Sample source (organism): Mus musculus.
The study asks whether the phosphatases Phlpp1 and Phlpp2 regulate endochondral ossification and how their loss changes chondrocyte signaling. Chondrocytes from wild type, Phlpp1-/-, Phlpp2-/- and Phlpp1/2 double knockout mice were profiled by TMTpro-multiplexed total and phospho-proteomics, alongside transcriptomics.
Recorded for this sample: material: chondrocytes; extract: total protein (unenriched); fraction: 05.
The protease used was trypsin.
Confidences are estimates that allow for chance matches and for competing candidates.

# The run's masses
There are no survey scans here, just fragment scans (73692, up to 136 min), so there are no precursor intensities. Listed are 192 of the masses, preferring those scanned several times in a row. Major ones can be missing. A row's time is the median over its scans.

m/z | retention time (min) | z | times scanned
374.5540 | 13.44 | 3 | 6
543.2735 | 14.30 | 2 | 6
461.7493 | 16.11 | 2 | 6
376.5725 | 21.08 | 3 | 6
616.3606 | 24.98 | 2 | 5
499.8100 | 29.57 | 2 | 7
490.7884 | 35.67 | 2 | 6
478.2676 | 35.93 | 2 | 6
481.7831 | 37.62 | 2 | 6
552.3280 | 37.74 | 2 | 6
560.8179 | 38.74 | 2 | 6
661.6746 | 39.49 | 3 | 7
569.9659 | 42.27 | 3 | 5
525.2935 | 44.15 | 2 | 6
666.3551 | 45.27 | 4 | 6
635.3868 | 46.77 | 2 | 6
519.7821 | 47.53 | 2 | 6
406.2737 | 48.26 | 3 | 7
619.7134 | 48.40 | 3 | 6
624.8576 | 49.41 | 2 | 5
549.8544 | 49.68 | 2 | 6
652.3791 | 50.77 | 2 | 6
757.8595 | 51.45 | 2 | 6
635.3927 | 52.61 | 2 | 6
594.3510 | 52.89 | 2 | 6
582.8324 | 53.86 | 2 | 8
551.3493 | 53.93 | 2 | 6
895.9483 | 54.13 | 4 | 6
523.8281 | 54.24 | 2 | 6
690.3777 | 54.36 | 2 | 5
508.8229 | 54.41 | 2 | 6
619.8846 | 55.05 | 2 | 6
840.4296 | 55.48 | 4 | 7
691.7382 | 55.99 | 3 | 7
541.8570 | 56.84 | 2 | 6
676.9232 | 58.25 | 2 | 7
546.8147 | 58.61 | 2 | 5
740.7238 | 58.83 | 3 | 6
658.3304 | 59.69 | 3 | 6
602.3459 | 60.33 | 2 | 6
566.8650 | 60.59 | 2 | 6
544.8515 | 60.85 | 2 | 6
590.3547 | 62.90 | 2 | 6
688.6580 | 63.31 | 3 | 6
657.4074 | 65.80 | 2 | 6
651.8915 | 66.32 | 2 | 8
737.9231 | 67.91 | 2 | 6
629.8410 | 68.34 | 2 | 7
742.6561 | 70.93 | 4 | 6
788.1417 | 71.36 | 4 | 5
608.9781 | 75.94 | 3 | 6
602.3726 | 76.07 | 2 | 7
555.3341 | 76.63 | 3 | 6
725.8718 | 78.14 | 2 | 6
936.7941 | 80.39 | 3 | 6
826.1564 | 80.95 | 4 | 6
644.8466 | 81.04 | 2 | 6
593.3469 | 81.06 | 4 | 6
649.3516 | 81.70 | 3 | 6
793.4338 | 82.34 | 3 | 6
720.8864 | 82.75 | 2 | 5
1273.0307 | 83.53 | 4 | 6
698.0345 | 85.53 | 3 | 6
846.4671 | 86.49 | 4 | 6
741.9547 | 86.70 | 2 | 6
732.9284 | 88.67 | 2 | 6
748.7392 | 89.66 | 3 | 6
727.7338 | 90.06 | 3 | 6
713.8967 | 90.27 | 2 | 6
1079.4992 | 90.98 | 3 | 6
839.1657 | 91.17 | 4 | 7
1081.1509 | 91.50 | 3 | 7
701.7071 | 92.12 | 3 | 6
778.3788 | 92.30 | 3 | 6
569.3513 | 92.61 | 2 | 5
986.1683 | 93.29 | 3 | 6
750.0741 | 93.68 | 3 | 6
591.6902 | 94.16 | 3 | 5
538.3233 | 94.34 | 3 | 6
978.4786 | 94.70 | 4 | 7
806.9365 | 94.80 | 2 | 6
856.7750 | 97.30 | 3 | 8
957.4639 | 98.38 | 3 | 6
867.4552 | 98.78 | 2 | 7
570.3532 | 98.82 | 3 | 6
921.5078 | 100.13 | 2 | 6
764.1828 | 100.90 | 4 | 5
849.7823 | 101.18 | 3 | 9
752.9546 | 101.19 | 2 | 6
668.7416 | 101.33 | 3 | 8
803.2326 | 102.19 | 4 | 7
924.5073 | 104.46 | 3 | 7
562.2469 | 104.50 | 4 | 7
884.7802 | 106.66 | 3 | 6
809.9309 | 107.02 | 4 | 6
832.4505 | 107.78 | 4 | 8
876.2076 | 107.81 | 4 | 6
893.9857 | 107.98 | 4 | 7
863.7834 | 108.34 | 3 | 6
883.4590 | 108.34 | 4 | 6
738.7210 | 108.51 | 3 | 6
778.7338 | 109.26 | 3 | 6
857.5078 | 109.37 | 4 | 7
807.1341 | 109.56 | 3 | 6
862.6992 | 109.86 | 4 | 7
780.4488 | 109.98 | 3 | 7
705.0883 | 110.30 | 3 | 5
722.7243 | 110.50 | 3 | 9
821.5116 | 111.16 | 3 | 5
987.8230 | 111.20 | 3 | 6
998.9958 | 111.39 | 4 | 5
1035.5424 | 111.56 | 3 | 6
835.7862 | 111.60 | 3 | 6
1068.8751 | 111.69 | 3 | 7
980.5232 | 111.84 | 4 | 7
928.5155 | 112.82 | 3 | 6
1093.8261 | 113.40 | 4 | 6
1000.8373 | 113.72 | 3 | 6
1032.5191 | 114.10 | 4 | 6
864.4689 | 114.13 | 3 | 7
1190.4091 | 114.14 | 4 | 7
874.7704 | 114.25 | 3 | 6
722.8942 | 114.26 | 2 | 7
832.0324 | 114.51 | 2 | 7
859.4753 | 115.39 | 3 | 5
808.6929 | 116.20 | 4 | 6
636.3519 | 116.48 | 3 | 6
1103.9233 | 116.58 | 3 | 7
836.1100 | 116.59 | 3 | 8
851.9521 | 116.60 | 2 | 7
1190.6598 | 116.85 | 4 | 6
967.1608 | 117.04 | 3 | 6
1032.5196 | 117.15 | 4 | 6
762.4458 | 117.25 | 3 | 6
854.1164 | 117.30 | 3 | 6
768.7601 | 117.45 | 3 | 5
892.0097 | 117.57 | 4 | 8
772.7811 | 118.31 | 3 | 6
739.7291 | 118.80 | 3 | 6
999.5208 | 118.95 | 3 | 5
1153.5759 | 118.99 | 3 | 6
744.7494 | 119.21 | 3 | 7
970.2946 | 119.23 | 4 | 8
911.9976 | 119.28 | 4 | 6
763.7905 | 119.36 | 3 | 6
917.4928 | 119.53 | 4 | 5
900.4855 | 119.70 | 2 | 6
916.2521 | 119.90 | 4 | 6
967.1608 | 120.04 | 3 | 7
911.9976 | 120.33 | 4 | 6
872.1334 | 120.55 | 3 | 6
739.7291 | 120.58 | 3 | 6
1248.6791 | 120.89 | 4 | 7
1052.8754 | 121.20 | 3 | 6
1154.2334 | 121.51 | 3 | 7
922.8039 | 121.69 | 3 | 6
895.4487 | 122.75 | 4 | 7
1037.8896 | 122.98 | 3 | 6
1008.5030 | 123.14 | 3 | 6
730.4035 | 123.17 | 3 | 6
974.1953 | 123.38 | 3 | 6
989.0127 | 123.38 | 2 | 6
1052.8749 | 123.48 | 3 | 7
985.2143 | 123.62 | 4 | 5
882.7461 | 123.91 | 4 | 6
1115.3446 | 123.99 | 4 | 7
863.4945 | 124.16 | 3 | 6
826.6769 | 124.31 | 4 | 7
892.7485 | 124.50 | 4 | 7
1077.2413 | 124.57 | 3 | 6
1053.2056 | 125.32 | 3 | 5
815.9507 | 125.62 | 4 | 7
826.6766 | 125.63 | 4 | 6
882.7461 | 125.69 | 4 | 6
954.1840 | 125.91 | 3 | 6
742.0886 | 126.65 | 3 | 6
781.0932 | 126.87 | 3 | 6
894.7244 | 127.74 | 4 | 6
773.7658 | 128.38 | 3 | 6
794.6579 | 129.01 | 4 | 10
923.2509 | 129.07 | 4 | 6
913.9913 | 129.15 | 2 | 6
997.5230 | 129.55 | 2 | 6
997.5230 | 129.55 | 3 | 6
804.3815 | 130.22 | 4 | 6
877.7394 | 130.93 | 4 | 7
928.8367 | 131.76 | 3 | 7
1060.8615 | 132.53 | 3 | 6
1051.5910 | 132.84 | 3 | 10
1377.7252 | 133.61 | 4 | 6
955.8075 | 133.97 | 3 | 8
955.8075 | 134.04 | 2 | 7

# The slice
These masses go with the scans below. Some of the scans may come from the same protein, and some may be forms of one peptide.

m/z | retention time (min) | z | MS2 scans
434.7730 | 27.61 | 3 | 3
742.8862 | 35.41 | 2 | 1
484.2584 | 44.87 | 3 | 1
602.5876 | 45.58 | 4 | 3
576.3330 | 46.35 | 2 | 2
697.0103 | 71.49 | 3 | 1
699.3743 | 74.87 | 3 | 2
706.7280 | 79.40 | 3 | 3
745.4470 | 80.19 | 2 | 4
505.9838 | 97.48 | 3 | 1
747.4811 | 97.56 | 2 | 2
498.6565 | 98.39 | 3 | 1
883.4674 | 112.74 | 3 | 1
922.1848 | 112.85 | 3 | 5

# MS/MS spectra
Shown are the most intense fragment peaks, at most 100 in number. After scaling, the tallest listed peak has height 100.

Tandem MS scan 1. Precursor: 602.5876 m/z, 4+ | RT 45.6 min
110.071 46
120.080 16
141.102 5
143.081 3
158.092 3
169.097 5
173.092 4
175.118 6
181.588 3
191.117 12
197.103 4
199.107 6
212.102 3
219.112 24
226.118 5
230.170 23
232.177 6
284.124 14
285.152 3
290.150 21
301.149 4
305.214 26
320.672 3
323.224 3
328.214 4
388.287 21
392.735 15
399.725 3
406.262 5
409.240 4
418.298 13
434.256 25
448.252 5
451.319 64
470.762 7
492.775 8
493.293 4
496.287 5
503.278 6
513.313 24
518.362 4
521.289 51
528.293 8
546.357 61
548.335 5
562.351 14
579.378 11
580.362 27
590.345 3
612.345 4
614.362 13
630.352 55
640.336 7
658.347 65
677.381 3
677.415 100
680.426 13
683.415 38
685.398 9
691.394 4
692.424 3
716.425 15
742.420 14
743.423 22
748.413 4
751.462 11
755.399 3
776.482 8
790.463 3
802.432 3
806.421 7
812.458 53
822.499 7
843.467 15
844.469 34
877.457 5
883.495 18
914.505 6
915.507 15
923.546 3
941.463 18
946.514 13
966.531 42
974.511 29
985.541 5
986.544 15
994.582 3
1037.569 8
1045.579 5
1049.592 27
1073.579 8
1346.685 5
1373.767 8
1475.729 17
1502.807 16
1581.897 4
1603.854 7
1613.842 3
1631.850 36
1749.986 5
Annotated peaks: y3 = 677.415; b3 = 658.347; y1 = 451.319; a3 = 630.352; b2 = 521.289; Imm-H = 110.071; b9 = 1631.850; internal-PADK[+304.2071]EE = 974.511; y2 = 580.362; intact tag = 305.214; b1 = 434.256; b6 = 941.463; b8 = 1502.807; internal-PADK[+304.2071] = 716.425; y2-H2O = 562.351; internal-PAD = 284.124; y4 = 776.482; b7 = 1373.767; internal-DK[+304.2071]EE = 806.421; a9 = 1603.854; b3-H2O = 640.336; b2-H2O = 503.278; a1 = 406.262; y10 = 1749.986; internal-ADK[+304.2071]E = 748.413; internal-K[+304.2071]EE = 691.394; a2 = 493.293; y8 = 1581.897; internal-DK[+304.2071]E = 677.381; b3-H2O^2+ = 320.672; b4 = 755.399; b9-H2O = 1613.842; internal-K[+304.2071]EEV = 790.463
Best candidate: [+304.2071]-ESHPADK[+304.2071]EEVPEK[+304.2071]
P(correct): 99%
Source protein: DnaJ homolog subfamily C member 16 (Dnajc16, Q80TN4)

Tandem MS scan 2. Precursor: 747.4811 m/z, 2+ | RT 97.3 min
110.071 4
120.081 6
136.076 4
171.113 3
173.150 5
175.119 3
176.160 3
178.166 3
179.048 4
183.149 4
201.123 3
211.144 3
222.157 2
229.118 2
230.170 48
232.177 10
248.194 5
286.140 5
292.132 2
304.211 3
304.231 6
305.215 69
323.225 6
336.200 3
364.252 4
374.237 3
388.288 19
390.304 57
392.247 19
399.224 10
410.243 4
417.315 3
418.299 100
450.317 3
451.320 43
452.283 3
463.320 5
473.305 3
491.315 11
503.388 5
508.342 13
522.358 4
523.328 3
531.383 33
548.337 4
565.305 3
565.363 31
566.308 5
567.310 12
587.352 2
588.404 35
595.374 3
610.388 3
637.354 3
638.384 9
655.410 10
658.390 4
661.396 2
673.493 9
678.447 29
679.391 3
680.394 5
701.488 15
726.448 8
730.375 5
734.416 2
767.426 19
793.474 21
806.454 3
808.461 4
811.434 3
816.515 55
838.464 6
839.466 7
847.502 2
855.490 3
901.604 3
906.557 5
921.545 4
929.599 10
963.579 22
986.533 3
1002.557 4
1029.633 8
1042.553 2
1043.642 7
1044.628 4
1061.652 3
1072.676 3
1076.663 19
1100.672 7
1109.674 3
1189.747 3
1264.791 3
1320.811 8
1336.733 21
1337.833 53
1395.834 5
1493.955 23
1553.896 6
Annotated peaks: b1 = 418.299; intact tag = 305.215; a1 = 390.304; b5 = 816.515; y1 = 451.320; b3 = 588.404; b2 = 531.383; y2 = 565.363; y3 = 678.447; prec = 1493.955; y6 = 963.579; y4 = 793.474; y7 = 1076.663; b4 = 701.488; internal-IGID = 399.224; b6 = 929.599; a4 = 673.493; b7 = 1043.642; internal-GID = 286.140; a2 = 503.388; y5 = 906.557; y2-NH3 = 548.337; a6 = 901.604; internal-ID-CO = 201.123; internal-IG = 171.113; internal-ID = 229.118
Best candidate: [+304.2071]-IIGIDINK[+304.2071]
P(correct): 99%
Source protein: Alcohol dehydrogenase class-3 (Adh5, P28474) (or a close relative)
Likely also present: [+304.2071]-SVFEAFGK[+304.2071], charge 2, m/z 746.94; its peaks: b2 = 491.315; y2 = 508.342; b3 = 638.384; y3 = 655.410; y4 = 726.448; b4 = 767.426; b5 = 838.464; y5 = 855.490; y6 = 1002.557; b7 = 1042.553

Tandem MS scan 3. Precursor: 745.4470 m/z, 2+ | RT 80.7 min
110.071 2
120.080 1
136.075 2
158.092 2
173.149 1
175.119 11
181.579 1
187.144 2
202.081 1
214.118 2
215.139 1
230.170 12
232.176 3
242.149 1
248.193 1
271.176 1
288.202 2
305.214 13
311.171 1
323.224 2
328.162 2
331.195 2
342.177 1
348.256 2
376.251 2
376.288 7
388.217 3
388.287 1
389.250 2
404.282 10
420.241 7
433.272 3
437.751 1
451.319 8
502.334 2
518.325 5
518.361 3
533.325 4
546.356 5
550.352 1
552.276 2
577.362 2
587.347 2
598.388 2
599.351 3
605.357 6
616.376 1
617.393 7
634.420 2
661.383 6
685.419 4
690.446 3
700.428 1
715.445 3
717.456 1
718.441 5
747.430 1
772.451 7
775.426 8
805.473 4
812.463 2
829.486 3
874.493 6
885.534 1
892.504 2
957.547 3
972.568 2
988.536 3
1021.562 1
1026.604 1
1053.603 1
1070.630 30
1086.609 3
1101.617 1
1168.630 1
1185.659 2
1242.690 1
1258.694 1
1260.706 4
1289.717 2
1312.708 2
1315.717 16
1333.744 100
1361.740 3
Annotated peaks: intact tag = 305.214; b1 = 404.282; y1 = 451.319; a1 = 376.288; y4 = 772.451; b3 = 605.357; b6-H2O = 874.493; b2 = 518.325; b4 = 718.441; b5 = 805.473; y3 = 685.419; y7 = 1086.609; a4 = 690.446; a3 = 577.362; y2 = 598.388; y6 = 972.568; b3-H2O = 587.347; b6 = 892.504; b4-H2O = 700.428; Imm-F = 120.080; y5 = 885.534; b7-H2O = 1021.562
Best candidate: [+304.2071]-VNSLSSFK[+304.2071]
P(correct): 99%
Source protein: Collagen alpha-2(VI) chain (Col6a2, Q02788)
Likely also present: [+304.2071]-DLQNVNITLR, charge 2, m/z 745.44; its peaks: y1 = 175.119; y2 = 288.202; y3 = 389.250; y4 = 502.334; b2 = 533.325; y5 = 616.376; b3 = 661.383; y6 = 715.445; b4 = 775.426; y7 = 829.486; y8 = 957.547; b6 = 988.536; y9 = 1070.630; b7 = 1101.617

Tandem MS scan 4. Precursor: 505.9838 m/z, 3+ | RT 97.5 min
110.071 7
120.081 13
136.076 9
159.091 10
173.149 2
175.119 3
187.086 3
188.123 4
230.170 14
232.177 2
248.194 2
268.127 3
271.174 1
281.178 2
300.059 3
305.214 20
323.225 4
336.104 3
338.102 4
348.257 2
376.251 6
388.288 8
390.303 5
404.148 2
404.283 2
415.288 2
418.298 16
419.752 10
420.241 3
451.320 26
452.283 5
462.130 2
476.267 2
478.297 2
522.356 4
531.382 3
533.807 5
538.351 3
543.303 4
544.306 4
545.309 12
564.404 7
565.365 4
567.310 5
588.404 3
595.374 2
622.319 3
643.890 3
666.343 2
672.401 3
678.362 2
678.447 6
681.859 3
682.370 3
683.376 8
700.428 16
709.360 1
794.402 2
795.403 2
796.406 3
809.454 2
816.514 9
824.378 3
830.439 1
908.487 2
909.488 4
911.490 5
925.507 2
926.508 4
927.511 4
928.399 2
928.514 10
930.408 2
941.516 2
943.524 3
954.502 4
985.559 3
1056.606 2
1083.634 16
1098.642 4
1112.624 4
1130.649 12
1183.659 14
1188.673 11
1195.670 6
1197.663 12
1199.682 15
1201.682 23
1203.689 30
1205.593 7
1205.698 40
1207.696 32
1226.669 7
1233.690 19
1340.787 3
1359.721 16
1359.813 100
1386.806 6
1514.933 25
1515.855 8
Annotated peaks: y1 = 451.320; intact tag = 305.214; b1 = 418.298; y3 = 678.447; a1 = 390.303; y2 = 565.365; y7 = 1098.642; b2 = 531.382; y6 = 985.559; b3 = 588.404
Best candidate: [+304.2071]-IIGIDINK[+304.2071] with a sodium ion in place of a proton (+21.982 Da) (unlocalised)
P(correct): 40%
Source protein: Alcohol dehydrogenase class-3 (Adh5, P28474) (or a close relative), if the peptide is right

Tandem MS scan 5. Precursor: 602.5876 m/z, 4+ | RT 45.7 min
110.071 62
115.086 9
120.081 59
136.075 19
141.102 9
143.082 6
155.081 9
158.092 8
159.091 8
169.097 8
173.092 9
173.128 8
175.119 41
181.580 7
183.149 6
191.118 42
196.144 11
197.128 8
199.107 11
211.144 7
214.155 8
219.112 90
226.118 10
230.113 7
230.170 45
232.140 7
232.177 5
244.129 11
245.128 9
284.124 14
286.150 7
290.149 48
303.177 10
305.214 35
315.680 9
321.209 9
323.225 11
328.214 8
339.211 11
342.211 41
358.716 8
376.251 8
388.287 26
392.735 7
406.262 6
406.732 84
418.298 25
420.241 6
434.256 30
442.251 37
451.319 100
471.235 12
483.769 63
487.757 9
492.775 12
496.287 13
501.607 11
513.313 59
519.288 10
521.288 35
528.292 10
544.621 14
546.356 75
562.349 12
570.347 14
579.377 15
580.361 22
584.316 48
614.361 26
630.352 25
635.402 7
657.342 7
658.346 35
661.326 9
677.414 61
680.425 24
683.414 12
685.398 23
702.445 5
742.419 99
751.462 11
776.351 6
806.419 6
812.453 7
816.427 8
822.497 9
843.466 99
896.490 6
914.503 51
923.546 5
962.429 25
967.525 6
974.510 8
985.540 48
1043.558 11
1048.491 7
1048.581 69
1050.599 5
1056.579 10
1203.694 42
The same precursor as scan 1 and at about the same time. The peaks in common include scan 1's b1, b2, b3, y1, y2 and y3.
Annotated peaks: y1 = 451.319; Imm-H = 110.071; y3 = 677.414; b2 = 521.288; b3 = 658.346; intact tag = 305.214; b1 = 434.256; a3 = 630.352; y2 = 580.361; internal-PAD = 284.124; b9^3+ = 544.621; y2-H2O = 562.349; b6^2+ = 471.235; y3^2+ = 339.211; b8^3+ = 501.607; internal-PADK[+304.2071]EE = 974.510; b9^2+ = 816.427; internal-DK[+304.2071]EE = 806.419; a1 = 406.262
Best candidate: [+304.2071]-ESHPADK[+304.2071]EEVPEK[+304.2071]
P(correct): 99%
Source protein: DnaJ homolog subfamily C member 16 (Dnajc16, Q80TN4)

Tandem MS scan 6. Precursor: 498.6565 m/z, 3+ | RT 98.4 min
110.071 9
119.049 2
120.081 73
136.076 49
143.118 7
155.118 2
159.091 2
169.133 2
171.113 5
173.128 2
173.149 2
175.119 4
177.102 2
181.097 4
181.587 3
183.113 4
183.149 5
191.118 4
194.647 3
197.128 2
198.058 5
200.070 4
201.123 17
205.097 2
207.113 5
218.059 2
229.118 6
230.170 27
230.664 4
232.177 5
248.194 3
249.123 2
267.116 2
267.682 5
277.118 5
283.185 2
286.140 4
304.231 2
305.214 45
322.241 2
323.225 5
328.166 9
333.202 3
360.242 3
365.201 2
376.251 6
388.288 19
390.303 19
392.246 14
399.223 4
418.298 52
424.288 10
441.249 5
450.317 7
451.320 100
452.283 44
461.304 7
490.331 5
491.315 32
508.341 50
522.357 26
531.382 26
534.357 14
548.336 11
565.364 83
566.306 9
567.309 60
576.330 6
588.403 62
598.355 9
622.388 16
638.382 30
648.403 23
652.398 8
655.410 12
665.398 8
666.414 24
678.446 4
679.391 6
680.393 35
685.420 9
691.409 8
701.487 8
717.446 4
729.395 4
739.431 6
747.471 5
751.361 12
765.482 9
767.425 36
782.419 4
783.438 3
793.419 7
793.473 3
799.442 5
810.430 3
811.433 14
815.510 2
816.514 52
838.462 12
The same neutral mass as scan 2, in a different charge state. Recurring here: scan 2's b2, b3, b4, b5, y1, y2, y3 and y4.
Annotated peaks: y1 = 451.320; y2 = 565.364; b3 = 588.403; b1 = 418.298; b5 = 816.514; intact tag = 305.214; b2 = 531.382; a1 = 390.303; y2-NH3 = 548.336; b4 = 701.487; y3 = 678.446; internal-GID = 286.140; internal-IGID = 399.223; y4 = 793.473; y2^2+ = 283.185
Best candidate: [+304.2071]-IIGIDINK[+304.2071]
P(correct): 99%
Source protein: Alcohol dehydrogenase class-3 (Adh5, P28474) (or a close relative)

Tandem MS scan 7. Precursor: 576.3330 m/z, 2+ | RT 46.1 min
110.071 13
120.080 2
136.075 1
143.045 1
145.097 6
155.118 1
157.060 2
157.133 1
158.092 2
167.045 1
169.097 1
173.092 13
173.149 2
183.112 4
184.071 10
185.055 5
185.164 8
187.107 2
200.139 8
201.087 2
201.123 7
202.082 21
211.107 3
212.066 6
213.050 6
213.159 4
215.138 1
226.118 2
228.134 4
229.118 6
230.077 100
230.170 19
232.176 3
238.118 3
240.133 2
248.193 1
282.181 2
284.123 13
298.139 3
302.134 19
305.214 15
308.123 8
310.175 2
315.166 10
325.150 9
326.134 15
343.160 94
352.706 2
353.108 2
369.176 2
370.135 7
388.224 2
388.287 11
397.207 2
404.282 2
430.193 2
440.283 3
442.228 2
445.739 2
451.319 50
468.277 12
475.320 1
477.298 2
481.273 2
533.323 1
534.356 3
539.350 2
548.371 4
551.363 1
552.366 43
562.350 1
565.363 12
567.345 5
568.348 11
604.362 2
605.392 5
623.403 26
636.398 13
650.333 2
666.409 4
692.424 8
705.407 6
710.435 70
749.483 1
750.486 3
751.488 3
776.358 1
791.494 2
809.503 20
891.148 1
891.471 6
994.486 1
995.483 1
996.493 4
Annotated peaks: b2 = 230.077; b3 = 343.160; y4 = 710.435; y1 = 451.319; y2 = 552.366; y3 = 623.403; a2 = 202.082; y5 = 809.503; b3-NH3 = 326.134; intact tag = 305.214; internal-AT = 173.092; a3 = 315.166; b3-H2O = 325.150; internal-LV-CO = 185.164; y4-H2O = 692.424; internal-DL-CO = 201.123; b2-NH3 = 213.050; internal-DL = 229.118; b2-H2O = 212.066; internal-AT-CO = 145.097; y3-H2O = 605.392; internal-LV = 213.159; y2-H2O = 534.356; y5-H2O = 791.494; b4 = 442.228; internal-VS = 187.107; internal-VS-H2O = 169.097
Best candidate: NDLVSATK[+304.2071]
P(correct): 99%
Source protein: Inter-alpha-trypsin inhibitor heavy chain H2 (Itih2, Q61703)

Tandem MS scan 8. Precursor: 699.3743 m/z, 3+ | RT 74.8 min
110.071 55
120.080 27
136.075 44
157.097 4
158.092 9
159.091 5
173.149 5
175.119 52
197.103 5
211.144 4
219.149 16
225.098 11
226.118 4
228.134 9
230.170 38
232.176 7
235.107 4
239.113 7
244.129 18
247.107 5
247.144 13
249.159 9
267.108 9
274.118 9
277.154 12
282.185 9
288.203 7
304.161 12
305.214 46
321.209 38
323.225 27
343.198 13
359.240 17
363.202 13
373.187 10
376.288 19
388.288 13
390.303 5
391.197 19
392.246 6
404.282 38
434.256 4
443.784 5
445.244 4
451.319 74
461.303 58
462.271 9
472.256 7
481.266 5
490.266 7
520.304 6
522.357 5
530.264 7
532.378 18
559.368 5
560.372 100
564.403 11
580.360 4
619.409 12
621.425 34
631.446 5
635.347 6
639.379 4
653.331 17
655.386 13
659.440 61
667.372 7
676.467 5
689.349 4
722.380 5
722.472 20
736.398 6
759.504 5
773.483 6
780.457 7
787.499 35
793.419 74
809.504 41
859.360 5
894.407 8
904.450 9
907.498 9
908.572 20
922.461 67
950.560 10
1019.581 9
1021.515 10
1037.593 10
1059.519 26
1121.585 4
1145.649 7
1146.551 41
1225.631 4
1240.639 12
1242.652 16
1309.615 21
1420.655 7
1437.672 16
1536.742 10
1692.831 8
Annotated peaks: b3 = 560.372; y7 = 793.419; y8 = 922.461; b4 = 659.440; b2 = 461.303; Imm-H = 110.071; y1 = 175.119; intact tag = 305.214; Imm-Y = 136.075; y10 = 1146.551; b1 = 404.282; b5 = 787.499; Imm-F = 120.080; y9 = 1059.519; y11 = 1309.615; internal-VQY = 391.197; a1 = 376.288; a3 = 532.378; y3 = 359.240; y12 = 1437.672; internal-SH = 225.098; b7 = 1037.593; y13 = 1536.742; b6 = 950.560; y8-H2O = 904.450; y1-NH3 = 158.092; internal-HE = 267.108; b7-H2O = 1019.581; internal-VQ = 228.134; y15 = 1692.831; y2 = 288.203; internal-HE-CO = 239.113; y9^2+ = 530.264; internal-VVQY = 490.266; y12-NH3 = 1420.655; y5 = 635.347; y6 = 736.398; a4 = 631.446; b11-H2O^2+ = 722.380; a5 = 759.504; internal-SH-CO = 197.103; internal-GV = 157.097
Best candidate: [+304.2071]-VGVVQYSHEGTFEAIR
P(correct): 99%
Source protein: Collagen alpha-2(VI) chain (Col6a2, Q02788)

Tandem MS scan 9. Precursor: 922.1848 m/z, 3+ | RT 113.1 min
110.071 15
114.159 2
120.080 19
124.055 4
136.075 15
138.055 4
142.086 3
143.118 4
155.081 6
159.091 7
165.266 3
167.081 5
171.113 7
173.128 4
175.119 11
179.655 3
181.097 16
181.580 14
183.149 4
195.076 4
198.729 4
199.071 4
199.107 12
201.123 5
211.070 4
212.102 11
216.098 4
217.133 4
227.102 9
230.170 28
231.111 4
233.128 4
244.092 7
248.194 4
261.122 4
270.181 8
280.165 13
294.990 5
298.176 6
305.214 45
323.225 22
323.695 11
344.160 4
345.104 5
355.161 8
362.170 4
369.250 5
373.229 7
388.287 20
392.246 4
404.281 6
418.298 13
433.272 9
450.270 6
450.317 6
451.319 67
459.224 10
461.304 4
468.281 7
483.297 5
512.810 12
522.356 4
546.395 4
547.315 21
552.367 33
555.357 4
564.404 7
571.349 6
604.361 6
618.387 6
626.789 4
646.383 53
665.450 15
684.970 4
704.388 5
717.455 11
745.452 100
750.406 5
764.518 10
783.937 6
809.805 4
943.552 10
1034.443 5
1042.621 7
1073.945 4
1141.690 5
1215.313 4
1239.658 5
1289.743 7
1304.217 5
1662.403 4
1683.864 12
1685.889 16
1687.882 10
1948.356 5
Annotated peaks: b4 = 745.452; y1 = 451.319; b3 = 646.383; intact tag = 305.214; y2 = 552.367; b2 = 547.315; y3 = 665.450; internal-VPT-H2O = 280.165; a4 = 717.455; internal-MDVL = 459.224; y4 = 764.518; b6 = 943.552; b1 = 433.272; internal-VVA = 270.181; internal-PTVVA = 468.281; b7 = 1042.621; internal-VPT = 298.176; a3 = 618.387; b8 = 1141.690; internal-VVAV = 369.250
Best candidate: [+304.2071]-QNVVPTVVAVGGDVDMDVLTK[+304.2071]
P(correct): 99%
Source protein: Collagen alpha-2(VI) chain (Col6a2, Q02788)

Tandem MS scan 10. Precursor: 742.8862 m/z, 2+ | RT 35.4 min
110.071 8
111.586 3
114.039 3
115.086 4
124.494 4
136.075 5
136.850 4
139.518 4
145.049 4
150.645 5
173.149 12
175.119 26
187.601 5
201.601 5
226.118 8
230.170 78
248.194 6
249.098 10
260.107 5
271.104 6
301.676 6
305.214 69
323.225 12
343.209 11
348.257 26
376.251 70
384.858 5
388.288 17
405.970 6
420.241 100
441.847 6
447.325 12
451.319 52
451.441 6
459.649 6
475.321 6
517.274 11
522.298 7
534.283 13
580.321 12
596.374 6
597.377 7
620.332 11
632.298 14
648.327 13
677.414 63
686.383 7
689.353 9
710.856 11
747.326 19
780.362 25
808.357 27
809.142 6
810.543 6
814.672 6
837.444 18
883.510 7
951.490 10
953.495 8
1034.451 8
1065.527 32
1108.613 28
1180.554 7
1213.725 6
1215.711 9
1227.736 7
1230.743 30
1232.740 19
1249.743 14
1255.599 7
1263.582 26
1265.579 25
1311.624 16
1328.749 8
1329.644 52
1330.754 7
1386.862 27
Annotated peaks: b1 = 420.241; intact tag = 305.214; y3 = 677.414; y1 = 451.319; y6 = 1065.527; b4 = 808.357; a4 = 780.362; y4 = 837.444; b3 = 648.327; b2 = 534.283; a3 = 620.332; y5 = 951.490; b6 = 1034.451
Best candidate: [+304.2071]-N[+0.9840]NNC[+57.0215]PEK[+304.2071]
P(correct): 98%
Source protein: Collagen alpha-2(VI) chain (Col6a2, Q02788)

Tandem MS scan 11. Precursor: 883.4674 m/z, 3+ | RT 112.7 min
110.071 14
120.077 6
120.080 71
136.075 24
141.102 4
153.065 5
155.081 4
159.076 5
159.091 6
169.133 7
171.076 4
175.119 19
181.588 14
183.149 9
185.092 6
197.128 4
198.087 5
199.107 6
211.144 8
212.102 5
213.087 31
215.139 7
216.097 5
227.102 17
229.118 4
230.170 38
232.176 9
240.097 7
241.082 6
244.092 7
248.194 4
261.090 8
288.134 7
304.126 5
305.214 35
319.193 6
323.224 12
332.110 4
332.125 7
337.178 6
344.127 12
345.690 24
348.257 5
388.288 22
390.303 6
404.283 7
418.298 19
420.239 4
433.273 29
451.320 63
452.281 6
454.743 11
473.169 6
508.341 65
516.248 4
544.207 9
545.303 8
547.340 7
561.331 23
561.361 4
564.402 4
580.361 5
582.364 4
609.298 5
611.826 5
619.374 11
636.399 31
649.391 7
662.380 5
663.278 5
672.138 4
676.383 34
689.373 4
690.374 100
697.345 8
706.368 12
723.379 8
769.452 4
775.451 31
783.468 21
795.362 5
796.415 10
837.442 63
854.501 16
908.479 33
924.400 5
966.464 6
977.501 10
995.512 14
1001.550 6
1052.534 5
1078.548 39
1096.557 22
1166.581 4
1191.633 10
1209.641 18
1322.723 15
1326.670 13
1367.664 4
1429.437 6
Annotated peaks: b3 = 690.374; Imm-F = 120.080; y2 = 508.341; y1 = 451.320; b4 = 837.442; b7-H2O = 1078.548; intact tag = 305.214; b5 = 908.479; y3 = 636.399; internal-PD = 213.087; b1 = 433.273; b2 = 561.331; b7 = 1096.557; y4 = 783.468; b8 = 1209.641; y5 = 854.501; b9 = 1322.723; b6 = 995.512; y9 = 1326.670; internal-PDM = 344.127; y3-NH3 = 619.374; b8-H2O = 1191.633; b6-H2O = 977.501; internal-PDMEA = 544.207; internal-LP-CO = 183.149; internal-LP = 211.144; internal-ME = 261.090; internal-TL = 215.139; internal-MEA = 332.125; internal-PDME = 473.169; internal-PD-CO = 185.092; internal-AS = 159.076; a3 = 662.380; internal-TL-H2O = 197.128
Best candidate: [+304.2071]-QQEFASTLLPDMEAFQGK[+304.2071]
P(correct): 99%
Source protein: DnaJ homolog subfamily C member 16 (Dnajc16, Q80TN4)

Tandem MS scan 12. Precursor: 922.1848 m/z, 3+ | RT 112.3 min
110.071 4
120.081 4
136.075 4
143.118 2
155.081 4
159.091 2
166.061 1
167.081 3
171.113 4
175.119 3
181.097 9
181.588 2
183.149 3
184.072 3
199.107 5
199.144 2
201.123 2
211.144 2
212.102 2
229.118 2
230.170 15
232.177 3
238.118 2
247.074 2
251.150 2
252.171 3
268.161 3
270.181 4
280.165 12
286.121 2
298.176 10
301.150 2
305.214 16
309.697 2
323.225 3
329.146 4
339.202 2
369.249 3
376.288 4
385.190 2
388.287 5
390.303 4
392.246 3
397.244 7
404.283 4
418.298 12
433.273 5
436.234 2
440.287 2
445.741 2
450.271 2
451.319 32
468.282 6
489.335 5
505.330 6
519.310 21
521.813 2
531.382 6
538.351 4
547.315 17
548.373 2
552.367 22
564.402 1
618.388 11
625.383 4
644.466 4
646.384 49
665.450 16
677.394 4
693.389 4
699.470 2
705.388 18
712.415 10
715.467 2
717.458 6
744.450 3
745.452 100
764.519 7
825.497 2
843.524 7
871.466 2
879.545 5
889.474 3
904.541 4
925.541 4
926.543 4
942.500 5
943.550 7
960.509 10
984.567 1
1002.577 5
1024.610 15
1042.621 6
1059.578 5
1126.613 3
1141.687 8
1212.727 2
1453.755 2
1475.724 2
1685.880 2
Same precursor as scan 9. Shared peaks include that scan's b4, b6, b7, b8, y1, y2, y3 and y4.
Annotated peaks: b4 = 745.452; b3 = 646.384; y1 = 451.319; y2 = 552.367; b2 = 547.315; intact tag = 305.214; y3 = 665.450; b7-H2O = 1024.610; internal-VPT-H2O = 280.165; a3 = 618.388; internal-VPT = 298.176; internal-PT-H2O = 181.097; b8 = 1141.687; b6 = 943.550; internal-VVPT = 397.244; y4 = 764.519; b7 = 1042.621; a4 = 717.458; internal-PTVVA = 468.282; b1 = 433.273; y5 = 879.545; internal-PT = 199.107; internal-VGGD = 329.146; internal-VA = 171.113; b6-H2O isotope = 926.543; b6-H2O = 925.541; internal-VVA = 270.181; internal-VVAV = 369.249; b9 = 1212.727; internal-TV = 201.123; internal-DM = 247.074; internal-VA-CO = 143.118; internal-VV = 199.144; y11 = 1453.755
Best candidate: [+304.2071]-QNVVPTVVAVGGDVDMDVLTK[+304.2071]
P(correct): 99%
Source protein: Collagen alpha-2(VI) chain (Col6a2, Q02788)

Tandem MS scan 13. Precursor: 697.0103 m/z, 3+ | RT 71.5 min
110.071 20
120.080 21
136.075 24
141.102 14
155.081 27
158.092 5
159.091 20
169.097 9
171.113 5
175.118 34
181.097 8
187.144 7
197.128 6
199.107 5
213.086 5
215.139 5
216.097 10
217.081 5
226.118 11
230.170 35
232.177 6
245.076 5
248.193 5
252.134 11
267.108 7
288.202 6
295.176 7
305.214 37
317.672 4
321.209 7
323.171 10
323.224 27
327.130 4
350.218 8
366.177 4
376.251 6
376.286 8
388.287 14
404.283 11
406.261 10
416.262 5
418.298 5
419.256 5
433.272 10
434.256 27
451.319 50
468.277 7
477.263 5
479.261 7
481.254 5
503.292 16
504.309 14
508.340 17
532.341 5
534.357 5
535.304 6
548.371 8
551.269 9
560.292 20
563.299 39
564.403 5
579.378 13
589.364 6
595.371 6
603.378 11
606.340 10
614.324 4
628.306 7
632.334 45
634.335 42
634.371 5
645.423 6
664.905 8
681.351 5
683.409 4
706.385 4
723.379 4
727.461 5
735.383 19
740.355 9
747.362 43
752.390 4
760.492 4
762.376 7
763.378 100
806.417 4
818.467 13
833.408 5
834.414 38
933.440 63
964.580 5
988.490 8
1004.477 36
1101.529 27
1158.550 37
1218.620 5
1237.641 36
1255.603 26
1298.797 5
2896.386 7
Annotated peaks: b4 = 763.378; y7 = 933.440; y5 = 632.334; y6 = 747.362; b3 = 634.335; b2 = 563.299; b5 = 834.414; y10 = 1158.550; intact tag = 305.214; y8 = 1004.477; y1 = 175.118; b1 = 434.256; y9 = 1101.529; internal-PG = 155.081; y11 = 1255.603; Imm-W = 159.091; a4 = 735.383; y4 = 503.292; internal-AP-CO = 141.102; internal-PGP = 252.134; internal-APG = 226.118; internal-SQ = 216.097; a1 = 406.261; a3 = 606.340; internal-APGP = 323.171; y9^2+ = 551.269; internal-AP = 169.097; b7 = 988.490; y11^2+ = 628.306; a2 = 535.304; y2 = 288.202; y1-NH3 = 158.092; y3 = 416.262; internal-ES = 217.081; internal-DE = 245.076; y5-H2O = 614.324; a5 = 806.417
Best candidate: [+304.2071]-EEAEAPGPAWDESQLR
P(correct): 99%
Source protein: Hypoxia-inducible factor 1-alpha inhibitor (Hif1an, Q8BLR9)

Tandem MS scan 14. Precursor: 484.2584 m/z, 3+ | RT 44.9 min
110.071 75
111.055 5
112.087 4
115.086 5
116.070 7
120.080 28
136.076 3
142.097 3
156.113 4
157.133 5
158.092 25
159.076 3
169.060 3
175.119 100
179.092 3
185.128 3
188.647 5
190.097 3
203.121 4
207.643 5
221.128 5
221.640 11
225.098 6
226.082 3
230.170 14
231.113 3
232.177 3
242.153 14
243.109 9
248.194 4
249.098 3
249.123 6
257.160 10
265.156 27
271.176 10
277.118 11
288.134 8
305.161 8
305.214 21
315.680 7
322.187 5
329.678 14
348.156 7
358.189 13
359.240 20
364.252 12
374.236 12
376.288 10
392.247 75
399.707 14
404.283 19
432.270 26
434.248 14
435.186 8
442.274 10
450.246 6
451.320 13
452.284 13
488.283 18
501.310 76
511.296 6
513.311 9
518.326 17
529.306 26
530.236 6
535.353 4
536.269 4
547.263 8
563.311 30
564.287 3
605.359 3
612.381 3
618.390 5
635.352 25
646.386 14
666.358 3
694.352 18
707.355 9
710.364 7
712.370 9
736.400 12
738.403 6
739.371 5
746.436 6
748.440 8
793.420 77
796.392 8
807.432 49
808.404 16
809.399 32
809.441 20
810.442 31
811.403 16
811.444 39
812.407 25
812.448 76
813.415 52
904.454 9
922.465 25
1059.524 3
Compared with scan 8, this peptide measures about 645.35 Da lighter. Shared peaks include scan 8's y1, y3, y5, y6, y7, y8 and y9. Moved by the same mass: scan 8's b7 to 392.247 (b1 here).
Annotated peaks: y1 = 175.119; y7 = 793.420; a2 = 501.310; Imm-H = 110.071; b1 = 392.247; Imm-F = 120.080; b2^2+ = 265.156; b2 = 529.306; y5 = 635.352; y1-NH3 = 158.092; y8 = 922.465; intact tag = 305.214; y3 = 359.240; y4 = 488.283; b5-H2O^2+ = 399.707; b3^2+ = 329.678; b4^2+ = 358.189; y6 = 736.400; a1 = 364.252; internal-FE = 277.118; y2-NH3 = 271.176; y8-H2O = 904.454; internal-EGTF = 435.186; internal-FEA = 348.156; internal-TF = 249.123; b2-H2O = 511.296; internal-AI-CO = 157.133; internal-TF-CO = 221.128; Imm-R-NH3 = 112.087; internal-AI = 185.128; internal-TF-H2O = 231.113; y9 = 1059.524; internal-GT = 159.076
Best candidate: [+304.2071]-SHEGTFEAIR
P(correct): 99%
Source protein: Collagen alpha-2(VI) chain (Col6a2, Q02788)

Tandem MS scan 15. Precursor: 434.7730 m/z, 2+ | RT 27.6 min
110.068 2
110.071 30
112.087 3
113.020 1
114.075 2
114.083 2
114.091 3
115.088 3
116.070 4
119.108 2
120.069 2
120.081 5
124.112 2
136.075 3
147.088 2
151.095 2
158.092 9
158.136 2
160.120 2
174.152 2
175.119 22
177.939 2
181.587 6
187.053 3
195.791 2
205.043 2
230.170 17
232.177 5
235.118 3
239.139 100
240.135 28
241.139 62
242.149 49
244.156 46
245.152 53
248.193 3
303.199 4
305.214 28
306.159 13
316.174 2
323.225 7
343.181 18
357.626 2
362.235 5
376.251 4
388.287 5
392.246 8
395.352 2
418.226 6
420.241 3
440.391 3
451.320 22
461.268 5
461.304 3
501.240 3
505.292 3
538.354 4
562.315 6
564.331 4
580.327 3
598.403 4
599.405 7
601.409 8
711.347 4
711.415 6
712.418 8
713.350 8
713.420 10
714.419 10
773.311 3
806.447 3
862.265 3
Annotated peaks: no ion series assigned
Best candidate: no peptide assigned

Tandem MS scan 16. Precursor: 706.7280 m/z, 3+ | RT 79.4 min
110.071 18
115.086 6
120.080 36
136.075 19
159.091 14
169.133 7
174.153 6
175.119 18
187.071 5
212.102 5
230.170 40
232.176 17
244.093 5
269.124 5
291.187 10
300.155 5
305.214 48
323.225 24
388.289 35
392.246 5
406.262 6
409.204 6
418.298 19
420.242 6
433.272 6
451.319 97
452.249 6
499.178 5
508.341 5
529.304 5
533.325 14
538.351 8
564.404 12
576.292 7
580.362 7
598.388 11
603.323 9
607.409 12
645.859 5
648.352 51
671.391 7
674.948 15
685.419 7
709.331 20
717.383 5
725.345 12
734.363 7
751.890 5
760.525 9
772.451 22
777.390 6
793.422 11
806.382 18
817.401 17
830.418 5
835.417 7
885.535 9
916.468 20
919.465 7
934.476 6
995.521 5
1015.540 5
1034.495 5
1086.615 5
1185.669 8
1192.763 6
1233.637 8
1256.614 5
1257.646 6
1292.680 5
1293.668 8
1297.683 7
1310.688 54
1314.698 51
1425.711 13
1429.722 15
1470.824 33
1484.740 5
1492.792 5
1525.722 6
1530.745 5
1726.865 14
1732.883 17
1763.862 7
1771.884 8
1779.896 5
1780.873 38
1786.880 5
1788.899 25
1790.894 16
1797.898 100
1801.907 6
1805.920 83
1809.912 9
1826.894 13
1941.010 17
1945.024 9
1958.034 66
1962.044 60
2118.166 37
Compared with scan 3, this peptide measures about 628.28 Da heavier. Shared peaks include that scan's y1, y2, y3, y4, y5 and y7. Moved by the same mass: that scan's b3 to 1233.637 (b8 here).
Annotated peaks: y1 = 451.319; b3 = 648.352; intact tag = 305.214; prec = 2118.166; Imm-F = 120.080; y10 = 1470.824; y4 = 772.451; b5-NH3 = 916.468; b1 = 418.298; b2 = 533.325; y11^2+ = 793.422; y2 = 598.388; y2-NH3^2+ = 291.187; y5 = 885.535; y8 = 1185.669; b8 = 1233.637; y9^2+ = 671.391; y3 = 685.419; b4 = 777.390; y7 = 1086.615; b6-NH3 = 1015.540; b11-H2O^2+ = 751.890; b10^2+ = 717.383
Best candidate: [+304.2071]-LDDERVNSLSSFK[+304.2071]
P(correct): 99%
Source protein: Collagen alpha-2(VI) chain (Col6a2, Q02788)

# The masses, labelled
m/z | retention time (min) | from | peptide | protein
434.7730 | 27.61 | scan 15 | no label | -
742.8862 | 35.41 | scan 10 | [+304.2071]-N[+0.9840]NNC[+57.0215]PEK[+304.2071] | Col6a2
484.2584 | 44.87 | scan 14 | [+304.2071]-SHEGTFEAIR | Col6a2
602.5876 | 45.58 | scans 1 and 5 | [+304.2071]-ESHPADK[+304.2071]EEVPEK[+304.2071] | Dnajc16
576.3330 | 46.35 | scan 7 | NDLVSATK[+304.2071] | Itih2
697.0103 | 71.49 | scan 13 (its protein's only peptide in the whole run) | [+304.2071]-EEAEAPGPAWDESQLR | Hif1an (rests on one peptide)
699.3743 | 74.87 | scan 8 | [+304.2071]-VGVVQYSHEGTFEAIR | Col6a2
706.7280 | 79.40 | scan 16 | [+304.2071]-LDDERVNSLSSFK[+304.2071] | Col6a2
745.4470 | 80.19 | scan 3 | [+304.2071]-VNSLSSFK[+304.2071] | Col6a2
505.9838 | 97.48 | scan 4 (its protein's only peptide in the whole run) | [+304.2071]-IIGIDINK[+304.2071] and a sodium ion in place of a proton (+21.982 Da), position not fixed by the fragments (only a guess) | Adh5 (or a close relative), if the peptide is right (rests on one peptide)
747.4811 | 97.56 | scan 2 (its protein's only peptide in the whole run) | [+304.2071]-IIGIDINK[+304.2071] | Adh5 (or a close relative) (rests on one peptide)
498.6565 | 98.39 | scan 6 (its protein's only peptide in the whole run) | [+304.2071]-IIGIDINK[+304.2071] | Adh5 (or a close relative) (rests on one peptide)
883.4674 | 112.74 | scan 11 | [+304.2071]-QQEFASTLLPDMEAFQGK[+304.2071] | Dnajc16
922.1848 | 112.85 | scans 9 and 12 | [+304.2071]-QNVVPTVVAVGGDVDMDVLTK[+304.2071] | Col6a2

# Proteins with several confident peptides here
- Scans 1, 5 and 11: 2 peptides of DnaJ homolog subfamily C member 16 (Dnajc16, Q80TN4). These scans cover residues 425-442 and 565-577 of its 772 residues.
- Scans 3, 8, 9, 10, 12, 14 and 16: 6 peptides of Collagen alpha-2(VI) chain (Col6a2, Q02788). These scans cover residues 49-55, 675-703 and 982-1002 of its 1034 residues.